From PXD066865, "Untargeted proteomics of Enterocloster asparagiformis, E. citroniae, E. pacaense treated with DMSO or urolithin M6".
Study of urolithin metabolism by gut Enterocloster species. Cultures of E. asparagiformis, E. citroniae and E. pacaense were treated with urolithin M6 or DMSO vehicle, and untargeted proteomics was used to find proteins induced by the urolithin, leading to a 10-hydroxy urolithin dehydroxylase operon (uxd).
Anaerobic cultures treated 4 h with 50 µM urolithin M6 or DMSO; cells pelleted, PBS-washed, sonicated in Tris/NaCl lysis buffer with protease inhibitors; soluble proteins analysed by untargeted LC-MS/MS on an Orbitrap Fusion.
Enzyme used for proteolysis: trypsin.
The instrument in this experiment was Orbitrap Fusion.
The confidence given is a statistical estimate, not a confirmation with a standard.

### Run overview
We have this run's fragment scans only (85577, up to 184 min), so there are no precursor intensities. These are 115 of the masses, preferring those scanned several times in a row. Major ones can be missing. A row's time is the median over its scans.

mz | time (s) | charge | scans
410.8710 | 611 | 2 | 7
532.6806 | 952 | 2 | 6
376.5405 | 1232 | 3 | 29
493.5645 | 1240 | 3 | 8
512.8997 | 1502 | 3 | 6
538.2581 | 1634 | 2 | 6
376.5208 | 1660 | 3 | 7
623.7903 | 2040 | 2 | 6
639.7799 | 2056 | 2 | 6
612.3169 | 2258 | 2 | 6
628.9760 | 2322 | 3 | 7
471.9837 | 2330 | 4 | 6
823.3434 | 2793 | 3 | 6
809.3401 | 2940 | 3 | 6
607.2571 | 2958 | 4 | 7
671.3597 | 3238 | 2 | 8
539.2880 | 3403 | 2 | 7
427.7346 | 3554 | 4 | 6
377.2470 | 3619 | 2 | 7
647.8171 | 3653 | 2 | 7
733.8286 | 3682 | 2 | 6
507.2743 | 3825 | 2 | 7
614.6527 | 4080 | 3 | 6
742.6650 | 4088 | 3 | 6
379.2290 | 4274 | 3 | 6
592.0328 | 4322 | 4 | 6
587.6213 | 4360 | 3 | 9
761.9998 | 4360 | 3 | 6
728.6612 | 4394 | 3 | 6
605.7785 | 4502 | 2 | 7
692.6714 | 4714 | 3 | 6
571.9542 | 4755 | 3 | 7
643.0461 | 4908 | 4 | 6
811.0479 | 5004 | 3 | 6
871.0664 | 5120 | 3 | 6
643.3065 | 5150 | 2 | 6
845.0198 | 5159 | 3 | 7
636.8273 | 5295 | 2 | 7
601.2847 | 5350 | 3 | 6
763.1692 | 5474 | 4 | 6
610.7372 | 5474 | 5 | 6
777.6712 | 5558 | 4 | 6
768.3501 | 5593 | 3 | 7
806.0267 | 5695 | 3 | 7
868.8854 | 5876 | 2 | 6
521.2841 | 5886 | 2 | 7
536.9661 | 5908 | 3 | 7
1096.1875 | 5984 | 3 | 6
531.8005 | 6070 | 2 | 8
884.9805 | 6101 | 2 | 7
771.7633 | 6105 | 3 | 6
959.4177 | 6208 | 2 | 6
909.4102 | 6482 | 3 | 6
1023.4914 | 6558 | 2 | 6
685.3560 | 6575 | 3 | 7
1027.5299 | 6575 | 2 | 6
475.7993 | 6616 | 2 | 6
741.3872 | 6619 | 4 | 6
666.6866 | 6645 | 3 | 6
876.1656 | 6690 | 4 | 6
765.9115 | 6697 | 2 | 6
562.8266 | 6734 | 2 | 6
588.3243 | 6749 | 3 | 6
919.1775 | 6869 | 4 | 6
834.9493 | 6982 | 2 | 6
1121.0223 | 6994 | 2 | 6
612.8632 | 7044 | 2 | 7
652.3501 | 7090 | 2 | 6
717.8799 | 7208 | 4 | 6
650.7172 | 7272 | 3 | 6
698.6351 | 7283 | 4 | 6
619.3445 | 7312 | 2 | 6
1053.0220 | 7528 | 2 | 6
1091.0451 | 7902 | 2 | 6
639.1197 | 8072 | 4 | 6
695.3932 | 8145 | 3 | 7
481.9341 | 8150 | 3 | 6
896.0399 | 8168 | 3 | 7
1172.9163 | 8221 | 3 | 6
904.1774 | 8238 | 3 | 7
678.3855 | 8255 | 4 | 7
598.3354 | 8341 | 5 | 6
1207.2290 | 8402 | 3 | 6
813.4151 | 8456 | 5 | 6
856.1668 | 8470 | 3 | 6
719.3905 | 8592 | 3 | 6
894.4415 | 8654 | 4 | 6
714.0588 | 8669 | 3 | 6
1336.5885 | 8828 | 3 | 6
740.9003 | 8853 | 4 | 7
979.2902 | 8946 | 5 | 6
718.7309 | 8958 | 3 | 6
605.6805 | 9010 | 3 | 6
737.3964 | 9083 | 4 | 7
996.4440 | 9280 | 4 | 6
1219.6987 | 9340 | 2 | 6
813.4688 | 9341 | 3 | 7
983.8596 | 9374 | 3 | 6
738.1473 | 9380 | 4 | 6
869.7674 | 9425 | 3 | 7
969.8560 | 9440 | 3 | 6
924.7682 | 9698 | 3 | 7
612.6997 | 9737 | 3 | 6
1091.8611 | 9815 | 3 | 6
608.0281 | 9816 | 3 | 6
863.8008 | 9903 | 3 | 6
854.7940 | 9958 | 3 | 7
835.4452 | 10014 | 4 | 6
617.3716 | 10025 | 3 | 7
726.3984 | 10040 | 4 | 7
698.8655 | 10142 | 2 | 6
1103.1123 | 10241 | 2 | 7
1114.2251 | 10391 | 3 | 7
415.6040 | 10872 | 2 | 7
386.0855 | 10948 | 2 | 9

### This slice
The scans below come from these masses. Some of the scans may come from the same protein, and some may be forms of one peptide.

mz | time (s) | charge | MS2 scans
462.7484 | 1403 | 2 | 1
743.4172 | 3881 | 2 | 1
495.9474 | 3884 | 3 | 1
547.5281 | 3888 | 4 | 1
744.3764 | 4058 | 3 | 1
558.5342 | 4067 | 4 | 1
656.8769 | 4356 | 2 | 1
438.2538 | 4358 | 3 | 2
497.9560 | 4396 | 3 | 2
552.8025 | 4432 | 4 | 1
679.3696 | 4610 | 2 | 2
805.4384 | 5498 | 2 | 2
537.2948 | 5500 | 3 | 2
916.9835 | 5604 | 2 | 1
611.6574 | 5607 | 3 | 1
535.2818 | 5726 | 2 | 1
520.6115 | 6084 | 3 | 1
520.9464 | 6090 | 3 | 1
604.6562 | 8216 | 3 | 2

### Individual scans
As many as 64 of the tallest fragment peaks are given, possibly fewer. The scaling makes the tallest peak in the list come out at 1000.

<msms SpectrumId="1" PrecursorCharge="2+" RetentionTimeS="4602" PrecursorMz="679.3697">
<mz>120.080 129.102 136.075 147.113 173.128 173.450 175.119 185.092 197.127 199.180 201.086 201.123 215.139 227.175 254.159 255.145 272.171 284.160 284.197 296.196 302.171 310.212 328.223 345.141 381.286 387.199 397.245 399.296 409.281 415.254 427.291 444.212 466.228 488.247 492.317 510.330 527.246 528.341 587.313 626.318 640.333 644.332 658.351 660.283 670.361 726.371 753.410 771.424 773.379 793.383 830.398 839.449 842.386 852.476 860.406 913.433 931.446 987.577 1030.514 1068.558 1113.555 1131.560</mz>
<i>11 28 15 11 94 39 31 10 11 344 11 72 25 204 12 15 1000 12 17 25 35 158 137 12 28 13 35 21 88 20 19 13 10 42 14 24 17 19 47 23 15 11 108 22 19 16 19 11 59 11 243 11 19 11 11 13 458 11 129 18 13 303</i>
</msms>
Best hit: IITVTGDAVTDPR
Est. probability: 99%
Alternatives: none found
Peak assignments: y1 175.119, y2 272.171, y3 387.199, y4 488.247, y5 587.313, y6 658.351, y7 773.379, y8 830.398, y9 931.446, y9^2 466.228, y10 1030.514, y11 1131.560, b2 227.175, b3 328.223, b4 427.291, b5 528.341, b8 771.424, y2-H2O 254.159, y2-NH3 255.145, y9-H2O 913.433, y11-H2O 1113.555, b3-H2O 310.212, b4-H2O 409.281, b5-H2O 510.330, b8-H2O 753.410, b9-H2O 852.476, b11-H2O 1068.558, a2 199.180, a4 399.296, p-H2O^2 670.361, internal TV-CO 173.128, internal IT-H2O 197.127, internal TV 201.123, internal IT 215.139, internal TVT-H2O 284.160, internal TVT 302.171, internal TGDA 345.141, internal ITVT 415.254

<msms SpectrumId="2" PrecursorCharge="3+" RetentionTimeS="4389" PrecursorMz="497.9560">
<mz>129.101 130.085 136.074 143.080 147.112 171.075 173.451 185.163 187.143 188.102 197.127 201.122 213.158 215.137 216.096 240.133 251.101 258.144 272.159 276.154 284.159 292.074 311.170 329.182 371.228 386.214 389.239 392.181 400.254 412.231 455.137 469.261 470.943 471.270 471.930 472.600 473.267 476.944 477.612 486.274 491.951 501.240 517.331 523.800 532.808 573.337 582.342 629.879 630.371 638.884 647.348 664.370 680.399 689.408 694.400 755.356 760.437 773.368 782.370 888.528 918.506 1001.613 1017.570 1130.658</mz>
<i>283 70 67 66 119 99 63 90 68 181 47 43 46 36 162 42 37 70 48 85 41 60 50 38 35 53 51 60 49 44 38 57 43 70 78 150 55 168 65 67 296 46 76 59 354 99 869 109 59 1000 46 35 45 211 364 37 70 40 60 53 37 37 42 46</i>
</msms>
Best hit: NTLVYRLDKLEK
Est. probability: 99%
Alternatives: none found
Peak assignments: y1 147.112, y2 276.154, y3 389.239, y4 517.331, y8^2 532.808, y9^2 582.342, y10^2 638.884, y11^2 689.408, b2 216.096, b3 329.182, y1-H2O 129.101, y1-NH3 130.085, y2-H2O 258.144, y3-H2O 371.228, y8-H2O^2 523.800, y9-H2O^2 573.337, y10-H2O^2 629.879, y10-NH3^2 630.371, y11-H2O^2 680.399, b3-H2O 311.170, b11-H2O^2 664.370, a2 188.102, p-H2O^3 491.951, internal LV-CO 185.163, internal TL-CO 187.143, internal TL-H2O 197.127, internal LV 213.158, internal TL 215.137, Imm-Y 136.074

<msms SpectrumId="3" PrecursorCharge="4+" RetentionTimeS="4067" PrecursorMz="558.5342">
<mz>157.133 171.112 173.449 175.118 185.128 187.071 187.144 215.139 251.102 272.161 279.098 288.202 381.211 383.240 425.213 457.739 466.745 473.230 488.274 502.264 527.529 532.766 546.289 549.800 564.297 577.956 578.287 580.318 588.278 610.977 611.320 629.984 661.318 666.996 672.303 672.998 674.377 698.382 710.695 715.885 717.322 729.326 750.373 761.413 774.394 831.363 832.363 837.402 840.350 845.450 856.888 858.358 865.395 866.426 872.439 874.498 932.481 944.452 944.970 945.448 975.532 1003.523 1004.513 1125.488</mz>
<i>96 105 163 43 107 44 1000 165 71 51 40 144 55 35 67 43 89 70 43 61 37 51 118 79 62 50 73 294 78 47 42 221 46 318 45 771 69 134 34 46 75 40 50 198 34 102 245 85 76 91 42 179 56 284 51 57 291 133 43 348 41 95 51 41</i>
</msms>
Best hit: TIEGVGEDRDPSTLSKEEIR
Est. probability: 99%
Alternatives: none found
Peak assignments: y1 175.118, y2 288.202, y4 546.289, y5 674.377, y6 761.413, y6^2 381.211, y7 874.498, y8^2 488.274, y10^2 580.318, y12^2 715.885, y15^2 866.426, y15^3 577.956, y16^3 610.977, y17^3 629.984, y18^3 672.998, y19^3 710.695, b2 215.139, a2 187.144, internal EG 187.071, y15^3 M+1 578.287

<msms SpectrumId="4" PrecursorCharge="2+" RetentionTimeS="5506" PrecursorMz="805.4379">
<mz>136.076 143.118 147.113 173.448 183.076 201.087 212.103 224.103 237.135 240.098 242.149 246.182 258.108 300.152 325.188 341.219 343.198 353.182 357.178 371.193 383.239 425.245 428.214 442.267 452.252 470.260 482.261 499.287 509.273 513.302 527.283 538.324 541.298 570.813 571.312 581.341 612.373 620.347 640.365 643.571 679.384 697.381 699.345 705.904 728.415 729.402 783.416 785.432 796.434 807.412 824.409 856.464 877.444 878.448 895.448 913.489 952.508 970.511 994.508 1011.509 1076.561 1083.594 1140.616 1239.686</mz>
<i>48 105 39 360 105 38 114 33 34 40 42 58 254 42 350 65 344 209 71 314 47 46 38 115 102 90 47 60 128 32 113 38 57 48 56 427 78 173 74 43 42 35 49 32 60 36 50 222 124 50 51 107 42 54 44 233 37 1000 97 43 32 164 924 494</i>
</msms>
Best hit: EAGIVGLGGAGFPTHVK
Est. probability: 99%
Alternatives: none found
Peak assignments: y1 147.113, y2 246.182, y3 383.239, y5 581.341, y6 728.415, y7 785.432, y8 856.464, y9 913.489, y10 970.511, y11 1083.594, y12 1140.616, y12^2 570.813, y13 1239.686, y13^2 620.347, b2 201.087, b3 258.108, b4 371.193, b5 470.260, b6 527.283, b7 640.365, y10-H2O 952.508, b2-H2O 183.076, b3-H2O 240.098, b4-H2O 353.182, b5-H2O 452.252, b6-H2O 509.273, b8-H2O 679.384, a4 343.198, a5 442.267, a6 499.287, a7 612.373, p-H2O^2 796.434, internal HV 237.135, internal AGI 242.149, internal AGIV 341.219, y12^2 M+1 571.312

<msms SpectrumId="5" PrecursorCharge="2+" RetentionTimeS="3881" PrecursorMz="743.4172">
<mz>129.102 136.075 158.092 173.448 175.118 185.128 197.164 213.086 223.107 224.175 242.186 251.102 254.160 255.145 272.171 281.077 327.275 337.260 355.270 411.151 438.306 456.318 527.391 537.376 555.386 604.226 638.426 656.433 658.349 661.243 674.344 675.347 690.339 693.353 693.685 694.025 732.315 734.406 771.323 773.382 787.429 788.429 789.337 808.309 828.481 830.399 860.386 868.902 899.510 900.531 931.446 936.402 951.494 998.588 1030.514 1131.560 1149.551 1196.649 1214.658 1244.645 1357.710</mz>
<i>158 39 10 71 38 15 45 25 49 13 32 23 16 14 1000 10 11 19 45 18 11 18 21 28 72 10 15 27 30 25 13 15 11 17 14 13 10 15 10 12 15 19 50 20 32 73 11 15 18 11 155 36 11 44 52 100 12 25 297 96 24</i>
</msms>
Compared with scan 1, the neutral mass is about 128.10 Da heavier. Shared peaks include that scan's y1, y2, y6, y7, y8, y9, y10 and y11. Moved by the same mass: that scan's b2 to 355.270 (b3 here), b3 to 456.318 (b4 here), b4 to 555.386 (b5 here), b5 to 656.433 (b6 here), b8 to 899.510 (b9 here).
Best hit: KIITVTGDAVTDPR
Est. probability: 99%
Alternatives: none found
Peak assignments: y1 175.118, y2 272.171, y6 658.349, y7 773.382, y8 830.399, y9 931.446, y10 1030.514, y11 1131.560, y12 1244.645, b2 242.186, b3 355.270, b4 456.318, b5 555.386, b6 656.433, b8 828.481, b9 899.510, b10 998.588, b12 1214.658, y1-NH3 158.092, y2-H2O 254.160, y2-NH3 255.145, b2-H2O 224.175, b3-H2O 337.260, b4-H2O 438.306, b5-H2O 537.376, b6-H2O 638.426, b12-H2O 1196.649, a3 327.275, a5 527.391, p-H2O^2 734.406, internal DP 213.086

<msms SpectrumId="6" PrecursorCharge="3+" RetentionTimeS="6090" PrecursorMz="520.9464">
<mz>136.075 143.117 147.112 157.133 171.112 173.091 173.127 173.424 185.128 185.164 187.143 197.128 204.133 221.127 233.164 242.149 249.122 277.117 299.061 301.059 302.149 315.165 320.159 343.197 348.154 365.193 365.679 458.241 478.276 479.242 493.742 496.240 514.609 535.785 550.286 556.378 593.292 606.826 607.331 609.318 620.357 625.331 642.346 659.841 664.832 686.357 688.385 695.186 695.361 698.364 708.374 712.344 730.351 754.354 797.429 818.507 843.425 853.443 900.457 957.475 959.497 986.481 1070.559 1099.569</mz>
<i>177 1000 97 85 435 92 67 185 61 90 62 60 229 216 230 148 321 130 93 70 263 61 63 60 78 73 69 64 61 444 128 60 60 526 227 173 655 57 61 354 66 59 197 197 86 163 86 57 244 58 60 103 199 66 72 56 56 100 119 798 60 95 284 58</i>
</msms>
Best hit: GLATFIGGIHPYEGK via the M+1 peak
Est. probability: 99%
Alternatives: none found
Peak assignments: y1 147.112, y2 204.133, y4 496.240, y5 593.292, y6 730.351, y6^2 365.679, y7 843.425, y8 900.457, y9 957.475, y9^2 479.242, y10 1070.559, y10^2 535.785, y11^2 609.318, y12^2 659.841, y13^2 695.361, b2 171.112, b3 242.149, b4 343.197, y3-H2O 315.165, y6-H2O 712.344, y13-H2O^2 686.357, a2 143.117, p-H2O^3 514.609, internal LA-CO 157.133, internal AT 173.091, internal LA 185.128, internal TF-CO 221.127, internal TF 249.122, internal ATF-H2O 302.149, internal ATF 320.159, internal GGIH 365.193, Imm-Y 136.075

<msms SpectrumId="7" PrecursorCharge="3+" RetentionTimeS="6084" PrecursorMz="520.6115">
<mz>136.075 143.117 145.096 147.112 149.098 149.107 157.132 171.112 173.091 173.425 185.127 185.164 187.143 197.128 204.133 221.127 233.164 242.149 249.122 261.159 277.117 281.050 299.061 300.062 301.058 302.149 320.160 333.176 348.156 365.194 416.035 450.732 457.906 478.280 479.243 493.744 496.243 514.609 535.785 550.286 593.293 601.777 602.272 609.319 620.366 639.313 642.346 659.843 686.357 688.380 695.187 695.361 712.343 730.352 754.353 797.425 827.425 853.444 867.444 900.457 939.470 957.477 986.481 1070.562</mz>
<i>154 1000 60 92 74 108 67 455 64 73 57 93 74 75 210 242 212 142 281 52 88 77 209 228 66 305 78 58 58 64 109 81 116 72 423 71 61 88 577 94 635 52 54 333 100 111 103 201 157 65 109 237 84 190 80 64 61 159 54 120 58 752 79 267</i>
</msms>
Best hit: GLATFIGGIHPYEGK
Est. probability: 99%
Alternatives: none found
Peak assignments: y1 147.112, y2 204.133, y3 333.176, y4 496.243, y5 593.293, y6 730.352, y8 900.457, y8^2 450.732, y9 957.477, y9^2 479.243, y10 1070.562, y10^2 535.785, y11^2 609.319, y12^2 659.843, y13^2 695.361, b2 171.112, b3 242.149, y6-H2O 712.343, y9-H2O 939.470, y13-H2O^2 686.357, a2 143.117, p-H2O^3 514.609, internal AT-CO 145.096, internal LA-CO 157.132, internal AT 173.091, internal LA 185.127, internal TF-CO 221.127, internal FI-CO 233.164, internal TF 249.122, internal FI 261.159, internal ATF-H2O 302.149, internal ATF 320.160, internal GGIH 365.194, Imm-Y 136.075

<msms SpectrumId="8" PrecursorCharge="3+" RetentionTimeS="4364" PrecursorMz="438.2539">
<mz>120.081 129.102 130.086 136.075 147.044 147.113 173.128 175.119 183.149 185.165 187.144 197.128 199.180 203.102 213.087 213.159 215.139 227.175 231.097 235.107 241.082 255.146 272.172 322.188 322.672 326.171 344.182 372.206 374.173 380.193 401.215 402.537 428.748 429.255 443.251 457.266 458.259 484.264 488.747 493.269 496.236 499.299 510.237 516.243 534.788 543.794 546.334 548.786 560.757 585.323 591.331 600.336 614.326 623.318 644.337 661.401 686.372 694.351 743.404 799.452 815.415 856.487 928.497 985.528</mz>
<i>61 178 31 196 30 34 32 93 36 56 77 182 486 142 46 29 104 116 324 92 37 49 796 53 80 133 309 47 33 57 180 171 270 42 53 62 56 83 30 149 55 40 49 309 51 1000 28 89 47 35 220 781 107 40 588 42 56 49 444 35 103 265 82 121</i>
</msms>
Best hit: ILTELVKDEPR
Est. probability: 99%
Alternatives: none found
Peak assignments: y1 175.119, y2 272.172, y3 401.215, y4 516.243, y5 644.337, y5^2 322.672, y6 743.404, y6^2 372.206, y7 856.487, y7^2 428.748, y8 985.528, y8^2 493.269, y9^2 543.794, y10^2 600.336, b2 227.175, b4 457.266, y2-NH3 255.146, y8-H2O^2 484.264, y9-H2O^2 534.788, y10-H2O^2 591.331, a2 199.180, internal LV-CO 185.165, internal LT-CO 187.144, internal LT-H2O 197.128, internal TE-CO 203.102, internal TE-H2O 213.087, internal LV 213.159, internal LT 215.139, internal TE 231.097, internal LTE-H2O 326.171, internal LTE 344.182, internal TELV 443.251

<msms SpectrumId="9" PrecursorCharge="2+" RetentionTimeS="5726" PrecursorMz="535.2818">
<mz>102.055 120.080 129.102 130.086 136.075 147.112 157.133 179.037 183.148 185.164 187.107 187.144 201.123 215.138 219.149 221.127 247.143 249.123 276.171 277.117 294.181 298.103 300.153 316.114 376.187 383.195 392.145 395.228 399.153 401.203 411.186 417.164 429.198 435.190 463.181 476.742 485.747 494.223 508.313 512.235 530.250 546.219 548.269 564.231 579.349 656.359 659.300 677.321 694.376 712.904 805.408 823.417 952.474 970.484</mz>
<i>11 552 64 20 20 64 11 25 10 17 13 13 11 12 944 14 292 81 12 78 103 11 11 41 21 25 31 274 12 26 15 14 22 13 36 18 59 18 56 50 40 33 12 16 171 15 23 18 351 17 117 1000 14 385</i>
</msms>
Best hit: VFEDAITFK
Est. probability: 99%
Alternatives: none found
Peak assignments: y1 147.112, y2 294.181, y3 395.228, y4 508.313, y5 579.349, y6 694.376, y7 823.417, y8 970.484, y8^2 485.747, b2 247.143, b3 376.187, y1-H2O 129.102, y1-NH3 130.086, y2-H2O 276.171, y7-H2O 805.408, y8-H2O 952.474, y8-H2O^2 476.742, a2 219.149, internal IT-CO 187.144, internal IT 215.138, internal TF-CO 221.127, internal TF 249.123, internal FE 277.117, internal EDA-H2O 298.103, internal DAI 300.153, internal EDA 316.114, internal FED 392.145, internal DAIT 401.203, internal EDAI 429.198, internal FEDA 463.181, Imm-E 102.055, Imm-F 120.080

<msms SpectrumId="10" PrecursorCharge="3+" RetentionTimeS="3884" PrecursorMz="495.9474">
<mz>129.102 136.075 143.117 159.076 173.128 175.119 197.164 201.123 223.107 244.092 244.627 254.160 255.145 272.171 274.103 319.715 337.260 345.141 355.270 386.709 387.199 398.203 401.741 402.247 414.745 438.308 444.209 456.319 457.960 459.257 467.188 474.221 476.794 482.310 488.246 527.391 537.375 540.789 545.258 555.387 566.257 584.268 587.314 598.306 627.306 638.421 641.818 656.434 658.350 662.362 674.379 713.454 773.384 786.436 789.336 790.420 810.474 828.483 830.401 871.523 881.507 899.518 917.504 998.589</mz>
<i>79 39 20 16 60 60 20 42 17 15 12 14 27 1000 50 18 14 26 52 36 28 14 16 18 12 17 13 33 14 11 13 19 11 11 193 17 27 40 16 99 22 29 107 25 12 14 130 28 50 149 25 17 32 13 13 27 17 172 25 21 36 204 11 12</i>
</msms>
Same neutral mass as scan 5, at another charge and at about the same time. Shared peaks include that scan's b8, b9, b10, y1, y2, y6, y7 and y8.
Best hit: KIITVTGDAVTDPR
Est. probability: 99%
Alternatives: none found
Peak assignments: y1 175.119, y2 272.171, y3 387.199, y4 488.246, y4^2 244.627, y5 587.314, y6 658.350, y7 773.384, y8 830.401, b3 355.270, b4 456.319, b5 555.387, b6 656.434, b7 713.454, b8 828.483, b8^2 414.745, b9 899.518, b10 998.589, y2-H2O 254.160, y2-NH3 255.145, b3-H2O 337.260, b4-H2O 438.308, b5-H2O 537.375, b6-H2O 638.421, b6-H2O^2 319.715, b8-H2O 810.474, b9-H2O 881.507, a5 527.391, a9 871.523, internal TG 159.076, internal TV-CO 173.128, internal TV 201.123, internal GDA 244.092, internal TGD 274.103, internal TGDA 345.141

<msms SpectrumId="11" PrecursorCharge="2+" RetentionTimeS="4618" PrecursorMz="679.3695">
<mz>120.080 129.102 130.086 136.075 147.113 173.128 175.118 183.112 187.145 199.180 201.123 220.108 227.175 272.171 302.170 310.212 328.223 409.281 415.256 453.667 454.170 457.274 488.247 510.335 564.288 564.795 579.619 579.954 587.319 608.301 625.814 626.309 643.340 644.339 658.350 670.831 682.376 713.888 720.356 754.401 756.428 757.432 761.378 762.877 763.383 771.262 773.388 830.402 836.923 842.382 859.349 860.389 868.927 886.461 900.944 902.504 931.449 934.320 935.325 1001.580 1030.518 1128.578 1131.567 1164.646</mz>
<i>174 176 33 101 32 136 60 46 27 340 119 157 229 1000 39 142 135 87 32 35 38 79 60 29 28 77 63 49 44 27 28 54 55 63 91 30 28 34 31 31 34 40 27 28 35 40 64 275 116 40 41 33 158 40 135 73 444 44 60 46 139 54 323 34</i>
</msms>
Same precursor as scan 1 and at about the same time. Shared peaks include scan 1's y4, y5, y6, y7, y8, y9, y10 and y11.
Best hit: IITVTGDAVTDPR
Est. probability: 99%
Alternatives: none found
Peak assignments: y1 175.118, y2 272.171, y4 488.247, y5 587.319, y6 658.350, y7 773.388, y8 830.402, y9 931.449, y10 1030.518, y11 1131.567, b2 227.175, b3 328.223, b3-H2O 310.212, b4-H2O 409.281, b5-H2O 510.335, b7-H2O 682.376, a2 199.180, internal TV-CO 173.128, internal TV-H2O 183.112, internal TV 201.123, internal TVT 302.170, internal ITVT 415.256

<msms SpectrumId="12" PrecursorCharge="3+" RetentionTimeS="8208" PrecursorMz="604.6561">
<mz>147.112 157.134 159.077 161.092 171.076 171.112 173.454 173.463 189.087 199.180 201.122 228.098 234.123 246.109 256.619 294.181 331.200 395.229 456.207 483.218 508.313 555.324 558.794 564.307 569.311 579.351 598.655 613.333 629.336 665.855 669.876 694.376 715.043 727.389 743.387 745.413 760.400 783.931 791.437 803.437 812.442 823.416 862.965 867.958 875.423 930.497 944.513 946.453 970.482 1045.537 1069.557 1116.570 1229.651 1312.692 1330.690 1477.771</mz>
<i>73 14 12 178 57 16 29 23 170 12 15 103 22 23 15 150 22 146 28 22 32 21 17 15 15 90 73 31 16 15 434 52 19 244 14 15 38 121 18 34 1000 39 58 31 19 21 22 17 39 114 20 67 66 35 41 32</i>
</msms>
Against scan 9, this peptide measures about 742.40 Da heavier. Recurring here: scan 9's y1, y2, y3, y4, y5, y6, y7 and y8.
Best hit: STGLDLRVFEDAITFK
Est. probability: 99%
Alternatives: none found
Peak assignments: y1 147.112, y2 294.181, y3 395.229, y4 508.313, y5 579.351, y6 694.376, y7 823.416, y8 970.482, y9 1069.557, y10^2 613.333, y11^2 669.876, y12^2 727.389, y13^2 783.931, y14^2 812.442, y15^2 862.965, b2 189.087, b3 246.109, y14-H2O^2 803.437, b2-H2O 171.076, b3-H2O 228.098, b5-H2O 456.207, a2 161.092, p-H2O^3 598.655, internal TG 159.077, internal GL 171.112

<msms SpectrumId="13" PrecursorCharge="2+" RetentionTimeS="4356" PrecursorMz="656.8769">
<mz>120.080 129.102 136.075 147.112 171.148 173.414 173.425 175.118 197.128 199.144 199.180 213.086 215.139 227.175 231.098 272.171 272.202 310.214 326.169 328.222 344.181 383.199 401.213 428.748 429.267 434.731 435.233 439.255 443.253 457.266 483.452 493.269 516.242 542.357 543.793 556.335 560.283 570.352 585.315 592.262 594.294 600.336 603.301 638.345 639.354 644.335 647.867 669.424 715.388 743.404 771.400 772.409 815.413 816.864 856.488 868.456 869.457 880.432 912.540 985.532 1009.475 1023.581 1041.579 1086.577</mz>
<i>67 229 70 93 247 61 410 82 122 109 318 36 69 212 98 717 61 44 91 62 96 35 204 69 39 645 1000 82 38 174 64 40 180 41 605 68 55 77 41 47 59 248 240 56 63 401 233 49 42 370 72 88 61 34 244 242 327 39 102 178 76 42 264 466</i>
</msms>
Same neutral mass as scan 8, at another charge and at about the same time. The peaks in common include that scan's y5, y6, y7, y7^2, y8, y8^2, y9^2 and y10^2.
Best hit: ILTELVKDEPR
Est. probability: 99%
Alternatives: none found
Peak assignments: y1 175.118, y2 272.171, y3 401.213, y4 516.242, y5 644.335, y6 743.404, y7 856.488, y7^2 428.748, y8 985.532, y8^2 493.269, y9 1086.577, y9^2 543.793, y10^2 600.336, b2 227.175, b3 328.222, b4 457.266, b5 570.352, b6 669.424, b8 912.540, b9 1041.579, y3-H2O 383.199, b3-H2O 310.214, b4-H2O 439.255, a2 199.180, a5 542.357, p-H2O^2 647.867, internal LT-H2O 197.128, internal TE-H2O 213.086, internal LT 215.139, internal TE 231.098, internal LTE-H2O 326.169, internal LTE 344.181

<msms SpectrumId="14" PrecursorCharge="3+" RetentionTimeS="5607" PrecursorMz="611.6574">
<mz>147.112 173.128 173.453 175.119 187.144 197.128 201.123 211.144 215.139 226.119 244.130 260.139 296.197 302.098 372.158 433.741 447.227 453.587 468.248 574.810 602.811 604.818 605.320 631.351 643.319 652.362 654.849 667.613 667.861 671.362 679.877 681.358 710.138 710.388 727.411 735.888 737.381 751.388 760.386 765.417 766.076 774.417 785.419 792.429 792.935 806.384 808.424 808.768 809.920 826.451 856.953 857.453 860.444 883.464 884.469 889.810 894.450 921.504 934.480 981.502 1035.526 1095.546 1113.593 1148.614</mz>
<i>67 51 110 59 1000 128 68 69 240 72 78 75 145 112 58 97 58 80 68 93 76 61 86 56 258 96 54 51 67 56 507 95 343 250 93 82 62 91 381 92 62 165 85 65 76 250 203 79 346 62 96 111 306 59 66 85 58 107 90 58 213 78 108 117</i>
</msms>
Best hit: ITVC[+58.0055]PLLTKYPQGGER
Est. probability: 90%
Alternatives: none found
Peak assignments: y1 175.119, y6 643.319, y7 806.384, y8 934.480, y9 1035.526, y10 1148.614, y10^2 574.810, y11^2 631.351, y12^2 679.877, y13^2 760.386, y14^2 809.920, y15^2 860.444, b2 215.139, y12-NH3^2 671.362, y13-H2O^2 751.388, b2-H2O 197.128, b3-H2O 296.197, a2 187.144, internal TV-CO 173.128, internal TV 201.123, internal PL 211.144, internal PQ 226.119, internal C[+58.0055]PL 372.158

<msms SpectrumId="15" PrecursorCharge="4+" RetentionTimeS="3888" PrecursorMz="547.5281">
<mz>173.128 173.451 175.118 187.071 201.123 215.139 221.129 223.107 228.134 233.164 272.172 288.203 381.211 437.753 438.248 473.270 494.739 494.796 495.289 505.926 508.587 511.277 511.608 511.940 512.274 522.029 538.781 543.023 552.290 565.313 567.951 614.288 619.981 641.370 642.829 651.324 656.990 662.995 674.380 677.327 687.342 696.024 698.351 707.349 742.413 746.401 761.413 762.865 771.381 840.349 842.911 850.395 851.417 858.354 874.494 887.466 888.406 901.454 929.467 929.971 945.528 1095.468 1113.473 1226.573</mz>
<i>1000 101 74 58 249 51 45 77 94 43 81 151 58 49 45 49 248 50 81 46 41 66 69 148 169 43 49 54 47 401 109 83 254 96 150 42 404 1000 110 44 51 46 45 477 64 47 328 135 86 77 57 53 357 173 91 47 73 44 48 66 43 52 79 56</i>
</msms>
Best hit: TVEGVGEDRDPSALSKEEIR
Est. probability: 99%
Alternatives: none found
Peak assignments: y1 175.118, y2 288.203, y5 674.380, y6 761.413, y6^2 381.211, y7 874.494, y7^2 437.753, y8 945.528, y8^2 473.270, y10^2 565.313, y13^3 505.926, y15^2 851.417, y15^3 567.951, y17^2 929.467, y17^3 619.981, y18^3 662.995, y19^3 696.024, b2 201.123, y15-NH3^2 842.911, a2 173.128, p-H2O^4 543.023, internal EG 187.071, y17^2 M+1 929.971

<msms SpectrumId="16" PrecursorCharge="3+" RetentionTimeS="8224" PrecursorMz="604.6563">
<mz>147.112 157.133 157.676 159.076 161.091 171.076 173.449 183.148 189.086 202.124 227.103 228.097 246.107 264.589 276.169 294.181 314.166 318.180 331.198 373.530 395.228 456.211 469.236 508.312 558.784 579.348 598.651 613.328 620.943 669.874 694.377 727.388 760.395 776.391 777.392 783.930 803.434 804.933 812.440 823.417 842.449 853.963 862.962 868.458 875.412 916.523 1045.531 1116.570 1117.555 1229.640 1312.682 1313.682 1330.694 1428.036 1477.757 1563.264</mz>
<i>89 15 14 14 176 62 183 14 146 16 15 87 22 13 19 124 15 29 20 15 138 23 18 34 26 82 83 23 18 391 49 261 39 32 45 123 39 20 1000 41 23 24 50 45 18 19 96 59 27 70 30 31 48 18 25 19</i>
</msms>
Same precursor as scan 12 and at about the same time. Recurring here: scan 12's y6, y7, y10^2, y11^2, y12^2, y13^2, y14^2 and y15^2.
Best hit: STGLDLRVFEDAITFK
Est. probability: 99%
Alternatives: none found
Peak assignments: y1 147.112, y2 294.181, y3 395.228, y4 508.312, y5 579.348, y6 694.377, y7 823.417, y10^2 613.328, y11^2 669.874, y12^2 727.388, y13^2 783.930, y14^2 812.440, y15^2 862.962, b2 189.086, b3 246.107, y2-H2O 276.169, y14-H2O^2 803.434, y15-H2O^2 853.963, b2-H2O 171.076, b3-H2O 228.097, b5-H2O 456.211, a2 161.091, p-H2O^3 598.651, internal TG 159.076

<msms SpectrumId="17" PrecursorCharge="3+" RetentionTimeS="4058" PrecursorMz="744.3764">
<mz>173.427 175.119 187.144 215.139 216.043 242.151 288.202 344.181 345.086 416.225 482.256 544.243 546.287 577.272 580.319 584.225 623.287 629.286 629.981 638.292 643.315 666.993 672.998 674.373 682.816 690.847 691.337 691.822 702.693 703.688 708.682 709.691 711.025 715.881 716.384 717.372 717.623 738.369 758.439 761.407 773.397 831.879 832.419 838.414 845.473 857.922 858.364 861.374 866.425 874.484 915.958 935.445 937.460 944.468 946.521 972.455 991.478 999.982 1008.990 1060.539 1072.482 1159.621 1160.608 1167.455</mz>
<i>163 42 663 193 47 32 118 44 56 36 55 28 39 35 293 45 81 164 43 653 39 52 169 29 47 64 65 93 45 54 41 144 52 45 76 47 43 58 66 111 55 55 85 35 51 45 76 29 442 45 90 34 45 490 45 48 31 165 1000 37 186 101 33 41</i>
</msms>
The same neutral mass as scan 3, in a different charge state and at about the same time. The peaks in common include scan 3's y5, y6, y7, y10^2, y12^2, y15^2, y17^3 and y18^3.
Best hit: TIEGVGEDRDPSTLSKEEIR
Est. probability: 99%
Alternatives: none found
Peak assignments: y1 175.119, y2 288.202, y4 546.287, y5 674.373, y6 761.407, y7 874.484, y10 1159.621, y10^2 580.319, y12^2 715.881, y13^2 773.397, y15^2 866.425, y16^2 915.958, y17^2 944.468, y17^3 629.981, y18^2 1008.990, y18^3 672.998, b2 215.139, b3 344.181, b10 1072.482, b18^2 972.455, y15-NH3^2 857.922, y18-H2O^2 999.982, b5-H2O 482.256, a2 187.144, p-H2O^3 738.369, y12^2 M+1 716.384

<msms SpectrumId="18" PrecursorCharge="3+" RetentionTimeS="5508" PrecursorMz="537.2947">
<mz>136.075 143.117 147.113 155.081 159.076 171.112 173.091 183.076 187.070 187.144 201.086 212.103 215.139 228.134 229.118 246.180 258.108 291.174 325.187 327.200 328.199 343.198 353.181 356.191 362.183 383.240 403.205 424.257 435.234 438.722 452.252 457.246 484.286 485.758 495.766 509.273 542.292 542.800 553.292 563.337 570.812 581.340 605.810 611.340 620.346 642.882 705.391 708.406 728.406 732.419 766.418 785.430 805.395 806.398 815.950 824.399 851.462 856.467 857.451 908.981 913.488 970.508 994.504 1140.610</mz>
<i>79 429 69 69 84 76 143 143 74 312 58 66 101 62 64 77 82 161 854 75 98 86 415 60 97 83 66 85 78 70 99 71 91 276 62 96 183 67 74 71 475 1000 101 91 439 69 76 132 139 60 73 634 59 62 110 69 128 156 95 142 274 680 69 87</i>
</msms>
The same neutral mass as scan 4, in a different charge state and at about the same time. The peaks in common include scan 4's y6, y7, y8, y9, y10, y12, y12^2 and y13^2.
Best hit: EAGIVGLGGAGFPTHVK
Est. probability: 99%
Alternatives: none found
Peak assignments: y1 147.113, y2 246.180, y3 383.240, y4 484.286, y5 581.340, y5^2 291.174, y6 728.406, y7 785.430, y8 856.467, y9 913.488, y9^2 457.246, y10 970.508, y10^2 485.758, y12 1140.610, y12^2 570.812, y13^2 620.346, y15^2 705.391, b2 201.086, b3 258.108, y6-NH3^2 356.191, y13-H2O^2 611.340, b2-H2O 183.076, b4-H2O 353.181, b5-H2O 452.252, b6-H2O 509.273, a2 173.091, internal GI-CO 143.117, internal GI 171.112, internal GLG 228.134, internal GIVG 327.200, internal PTHV 435.234

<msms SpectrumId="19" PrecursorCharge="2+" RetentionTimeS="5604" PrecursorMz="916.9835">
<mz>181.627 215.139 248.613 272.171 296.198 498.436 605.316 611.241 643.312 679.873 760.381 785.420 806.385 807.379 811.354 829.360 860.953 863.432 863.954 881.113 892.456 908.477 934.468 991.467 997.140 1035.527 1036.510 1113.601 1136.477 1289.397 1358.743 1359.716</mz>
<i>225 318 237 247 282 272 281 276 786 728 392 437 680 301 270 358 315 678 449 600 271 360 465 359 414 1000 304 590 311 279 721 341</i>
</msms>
Same neutral mass as scan 14, in a different charge state and at about the same time. Shared peaks include scan 14's b2, y6, y7, y8, y9, y12^2 and y13^2.
Best hit: ITVC[+58.0055]PLLTKYPQGGER
Est. probability: 90%
Alternatives: none found
Peak assignments: y6 643.312, y7 806.385, y8 934.468, y9 1035.527, y12 1358.743, y12^2 679.873, y13^2 760.381, b2 215.139, b3-H2O 296.198, p-NH3^2 908.477

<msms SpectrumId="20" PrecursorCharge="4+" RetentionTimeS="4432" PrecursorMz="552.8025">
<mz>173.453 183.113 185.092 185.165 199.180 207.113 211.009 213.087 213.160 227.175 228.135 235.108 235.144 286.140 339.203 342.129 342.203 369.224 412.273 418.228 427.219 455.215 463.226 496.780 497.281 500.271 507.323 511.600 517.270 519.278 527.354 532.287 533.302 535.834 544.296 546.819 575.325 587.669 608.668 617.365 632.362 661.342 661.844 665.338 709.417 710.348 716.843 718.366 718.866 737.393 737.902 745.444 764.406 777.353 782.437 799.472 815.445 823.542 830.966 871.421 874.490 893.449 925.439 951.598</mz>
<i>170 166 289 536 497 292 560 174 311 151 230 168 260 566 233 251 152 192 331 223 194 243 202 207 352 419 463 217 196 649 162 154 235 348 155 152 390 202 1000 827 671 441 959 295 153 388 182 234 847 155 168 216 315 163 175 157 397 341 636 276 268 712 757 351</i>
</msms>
Best hit: GDLVYPM[Oxidation]SQHIGAPAKPLVAK
Est. probability: 90%
Alternatives: none found
Peak assignments: y5 527.354, y8 823.542, y8^2 412.273, y10 951.598, y15^2 782.437, y16^2 830.966, y17^3 608.668, b3 286.140
Looks chimeric with: VLEVNGVGYR (2+, m/z 553.30): b2 213.160, b3 342.203, y6 665.338, y7 764.406, y8 893.449

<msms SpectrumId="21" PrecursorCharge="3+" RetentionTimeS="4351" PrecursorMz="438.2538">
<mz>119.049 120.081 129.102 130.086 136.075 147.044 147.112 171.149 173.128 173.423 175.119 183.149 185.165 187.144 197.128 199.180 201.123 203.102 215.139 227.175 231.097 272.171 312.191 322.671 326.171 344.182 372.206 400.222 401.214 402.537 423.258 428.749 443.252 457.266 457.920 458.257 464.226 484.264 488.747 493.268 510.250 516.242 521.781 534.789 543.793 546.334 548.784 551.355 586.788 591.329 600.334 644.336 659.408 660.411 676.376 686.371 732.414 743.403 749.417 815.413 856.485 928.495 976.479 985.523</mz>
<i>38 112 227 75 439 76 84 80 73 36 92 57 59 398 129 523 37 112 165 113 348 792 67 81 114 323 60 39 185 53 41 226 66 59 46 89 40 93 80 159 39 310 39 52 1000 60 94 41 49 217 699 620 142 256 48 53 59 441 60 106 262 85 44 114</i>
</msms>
The same precursor as scan 8 and at about the same time. Shared peaks include scan 8's y6, y6^2, y7, y7^2, y8, y8^2, y9^2 and y10^2.
Best hit: ILTELVKDEPR
Est. probability: 99%
Alternatives: none found
Peak assignments: y1 175.119, y2 272.171, y3 401.214, y4 516.242, y5 644.336, y5^2 322.671, y6 743.403, y6^2 372.206, y7 856.485, y7^2 428.749, y8 985.523, y8^2 493.268, y9^2 543.793, y10^2 600.334, b2 227.175, b4 457.266, y8-H2O^2 484.264, y9-H2O^2 534.789, y10-H2O^2 591.329, a2 199.180, internal LT-CO 187.144, internal LT-H2O 197.128, internal TE-CO 203.102, internal LT 215.139, internal TE 231.097, internal LTE-H2O 326.171, internal LTE 344.182, internal TELV 443.252

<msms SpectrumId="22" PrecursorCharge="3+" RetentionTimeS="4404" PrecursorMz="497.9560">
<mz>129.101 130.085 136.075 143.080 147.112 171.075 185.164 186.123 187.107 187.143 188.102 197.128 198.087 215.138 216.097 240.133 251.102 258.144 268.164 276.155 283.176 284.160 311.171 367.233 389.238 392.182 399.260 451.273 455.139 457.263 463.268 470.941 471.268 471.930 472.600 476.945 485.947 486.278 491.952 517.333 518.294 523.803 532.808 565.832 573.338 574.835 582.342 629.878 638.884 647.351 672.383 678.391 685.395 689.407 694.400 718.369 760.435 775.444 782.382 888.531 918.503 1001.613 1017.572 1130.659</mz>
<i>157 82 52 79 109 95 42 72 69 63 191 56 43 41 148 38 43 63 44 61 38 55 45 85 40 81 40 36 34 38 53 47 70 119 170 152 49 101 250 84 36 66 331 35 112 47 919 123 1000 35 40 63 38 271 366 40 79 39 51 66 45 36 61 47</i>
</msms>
The same precursor as scan 2 and at about the same time. The peaks in common include that scan's y1, y2, y3, y4, y8^2, y9^2, y10^2 and y11^2.
Best hit: NTLVYRLDKLEK
Est. probability: 99%
Alternatives: none found
Peak assignments: y1 147.112, y2 276.155, y3 389.238, y4 517.333, y7^2 451.273, y8^2 532.808, y9^2 582.342, y10^2 638.884, y11^2 689.407, b2 216.097, y1-H2O 129.101, y1-NH3 130.085, y2-H2O 258.144, y8-H2O^2 523.803, y9-H2O^2 573.338, y10-H2O^2 629.878, b2-H2O 198.087, b3-H2O 311.171, a2 188.102, p-H2O^3 491.952, internal TL-CO 187.143, internal TL-H2O 197.128, internal TL 215.138, Imm-Y 136.075

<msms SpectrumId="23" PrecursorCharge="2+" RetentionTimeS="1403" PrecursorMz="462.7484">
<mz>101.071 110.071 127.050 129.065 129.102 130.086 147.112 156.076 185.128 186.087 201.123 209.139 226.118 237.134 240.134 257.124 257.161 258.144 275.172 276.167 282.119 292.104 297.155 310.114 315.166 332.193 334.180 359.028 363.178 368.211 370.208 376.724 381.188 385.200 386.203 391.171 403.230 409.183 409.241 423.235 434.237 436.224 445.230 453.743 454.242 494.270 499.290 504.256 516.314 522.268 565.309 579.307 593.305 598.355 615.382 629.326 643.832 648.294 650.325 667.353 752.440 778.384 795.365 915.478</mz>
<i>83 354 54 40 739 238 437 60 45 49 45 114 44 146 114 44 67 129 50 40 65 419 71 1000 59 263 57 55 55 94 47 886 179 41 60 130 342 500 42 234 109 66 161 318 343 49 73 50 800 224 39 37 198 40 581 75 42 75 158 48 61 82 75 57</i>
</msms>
Best hit: GDHVLAGQK
Est. probability: 99%
Alternatives: none found
Peak assignments: y1 147.112, y2 275.172, y3 332.193, y4 403.230, y5 516.314, y6 615.382, y7 752.440, y7^2 376.724, y8^2 434.237, b3 310.114, b4 409.183, b5 522.268, b6 593.305, b6^2 297.155, b7 650.325, b8 778.384, y1-H2O 129.102, y1-NH3 130.086, y2-H2O 257.161, y2-NH3 258.144, y3-NH3 315.166, y4-NH3 386.203, y5-NH3 499.290, y6-NH3 598.355, y7-NH3^2 368.211, b3-H2O 292.104, b4-H2O 391.171, b5-H2O 504.256, a3 282.119, a4 381.188, a5 494.270, a6 565.309, p-H2O^2 453.743, internal AG 129.065, internal LA 185.128, internal GQ 186.087, internal HV-CO 209.139, internal HV 237.134, internal AGQ 257.124, internal LAGQ 370.208, Imm-Q 101.071, Imm-H 110.071, p-H2O^2 M+1 454.242

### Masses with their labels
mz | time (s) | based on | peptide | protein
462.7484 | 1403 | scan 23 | GDHVLAGQK | rsxC
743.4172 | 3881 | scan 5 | KIITVTGDAVTDPR | a variant or close relative of rsxC
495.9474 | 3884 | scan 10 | KIITVTGDAVTDPR | a variant or close relative of rsxC
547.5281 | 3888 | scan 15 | TVEGVGEDRDPSALSKEEIR | rsxC
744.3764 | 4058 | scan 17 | TIEGVGEDRDPSTLSKEEIR | a variant or close relative of rsxC
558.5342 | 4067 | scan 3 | TIEGVGEDRDPSTLSKEEIR | a variant or close relative of rsxC
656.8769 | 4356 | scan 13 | ILTELVKDEPR | a variant or close relative of rsxC
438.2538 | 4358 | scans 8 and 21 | ILTELVKDEPR | a variant or close relative of rsxC
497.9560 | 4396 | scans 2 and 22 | NTLVYRLDKLEK | PucR family transcriptional regulator (C0D029)
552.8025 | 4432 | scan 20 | GDLVYPM[Oxidation]SQHIGAPAKPLVAK | rsxC
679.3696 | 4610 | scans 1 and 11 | IITVTGDAVTDPR | a variant or close relative of rsxC
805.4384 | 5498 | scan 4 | EAGIVGLGGAGFPTHVK | rsxC
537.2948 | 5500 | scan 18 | EAGIVGLGGAGFPTHVK | rsxC
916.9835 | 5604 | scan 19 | ITVC[+58.0055]PLLTKYPQGGER | a variant or close relative of rsxC
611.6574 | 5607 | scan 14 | ITVC[+58.0055]PLLTKYPQGGER | a variant or close relative of rsxC
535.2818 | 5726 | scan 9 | VFEDAITFK | PucR family transcriptional regulator (C0D029)
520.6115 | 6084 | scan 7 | GLATFIGGIHPYEGK | rsxC
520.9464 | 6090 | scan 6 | GLATFIGGIHPYEGK via the M+1 peak | rsxC
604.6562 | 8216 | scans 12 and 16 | STGLDLRVFEDAITFK | PucR family transcriptional regulator (C0D029)

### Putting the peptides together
- Scans 1, 3, 4, 5, 6, 7, 8, 10, 11, 13, 14, 15, 17, 18, 19, 20, 21 and 23: 10 peptides of Ion-translocating oxidoreductase complex subunit C (rsxC, A0A3E2VG77, Enterocloster citroniae) or of its close relatives.
- Scans 2, 9, 12, 16 and 22: 3 peptides of PucR family transcriptional regulator (CLOSTASPAR_02610, C0D029, [Clostridium] asparagiforme). These scans cover residues 318-345 of its 362 residues.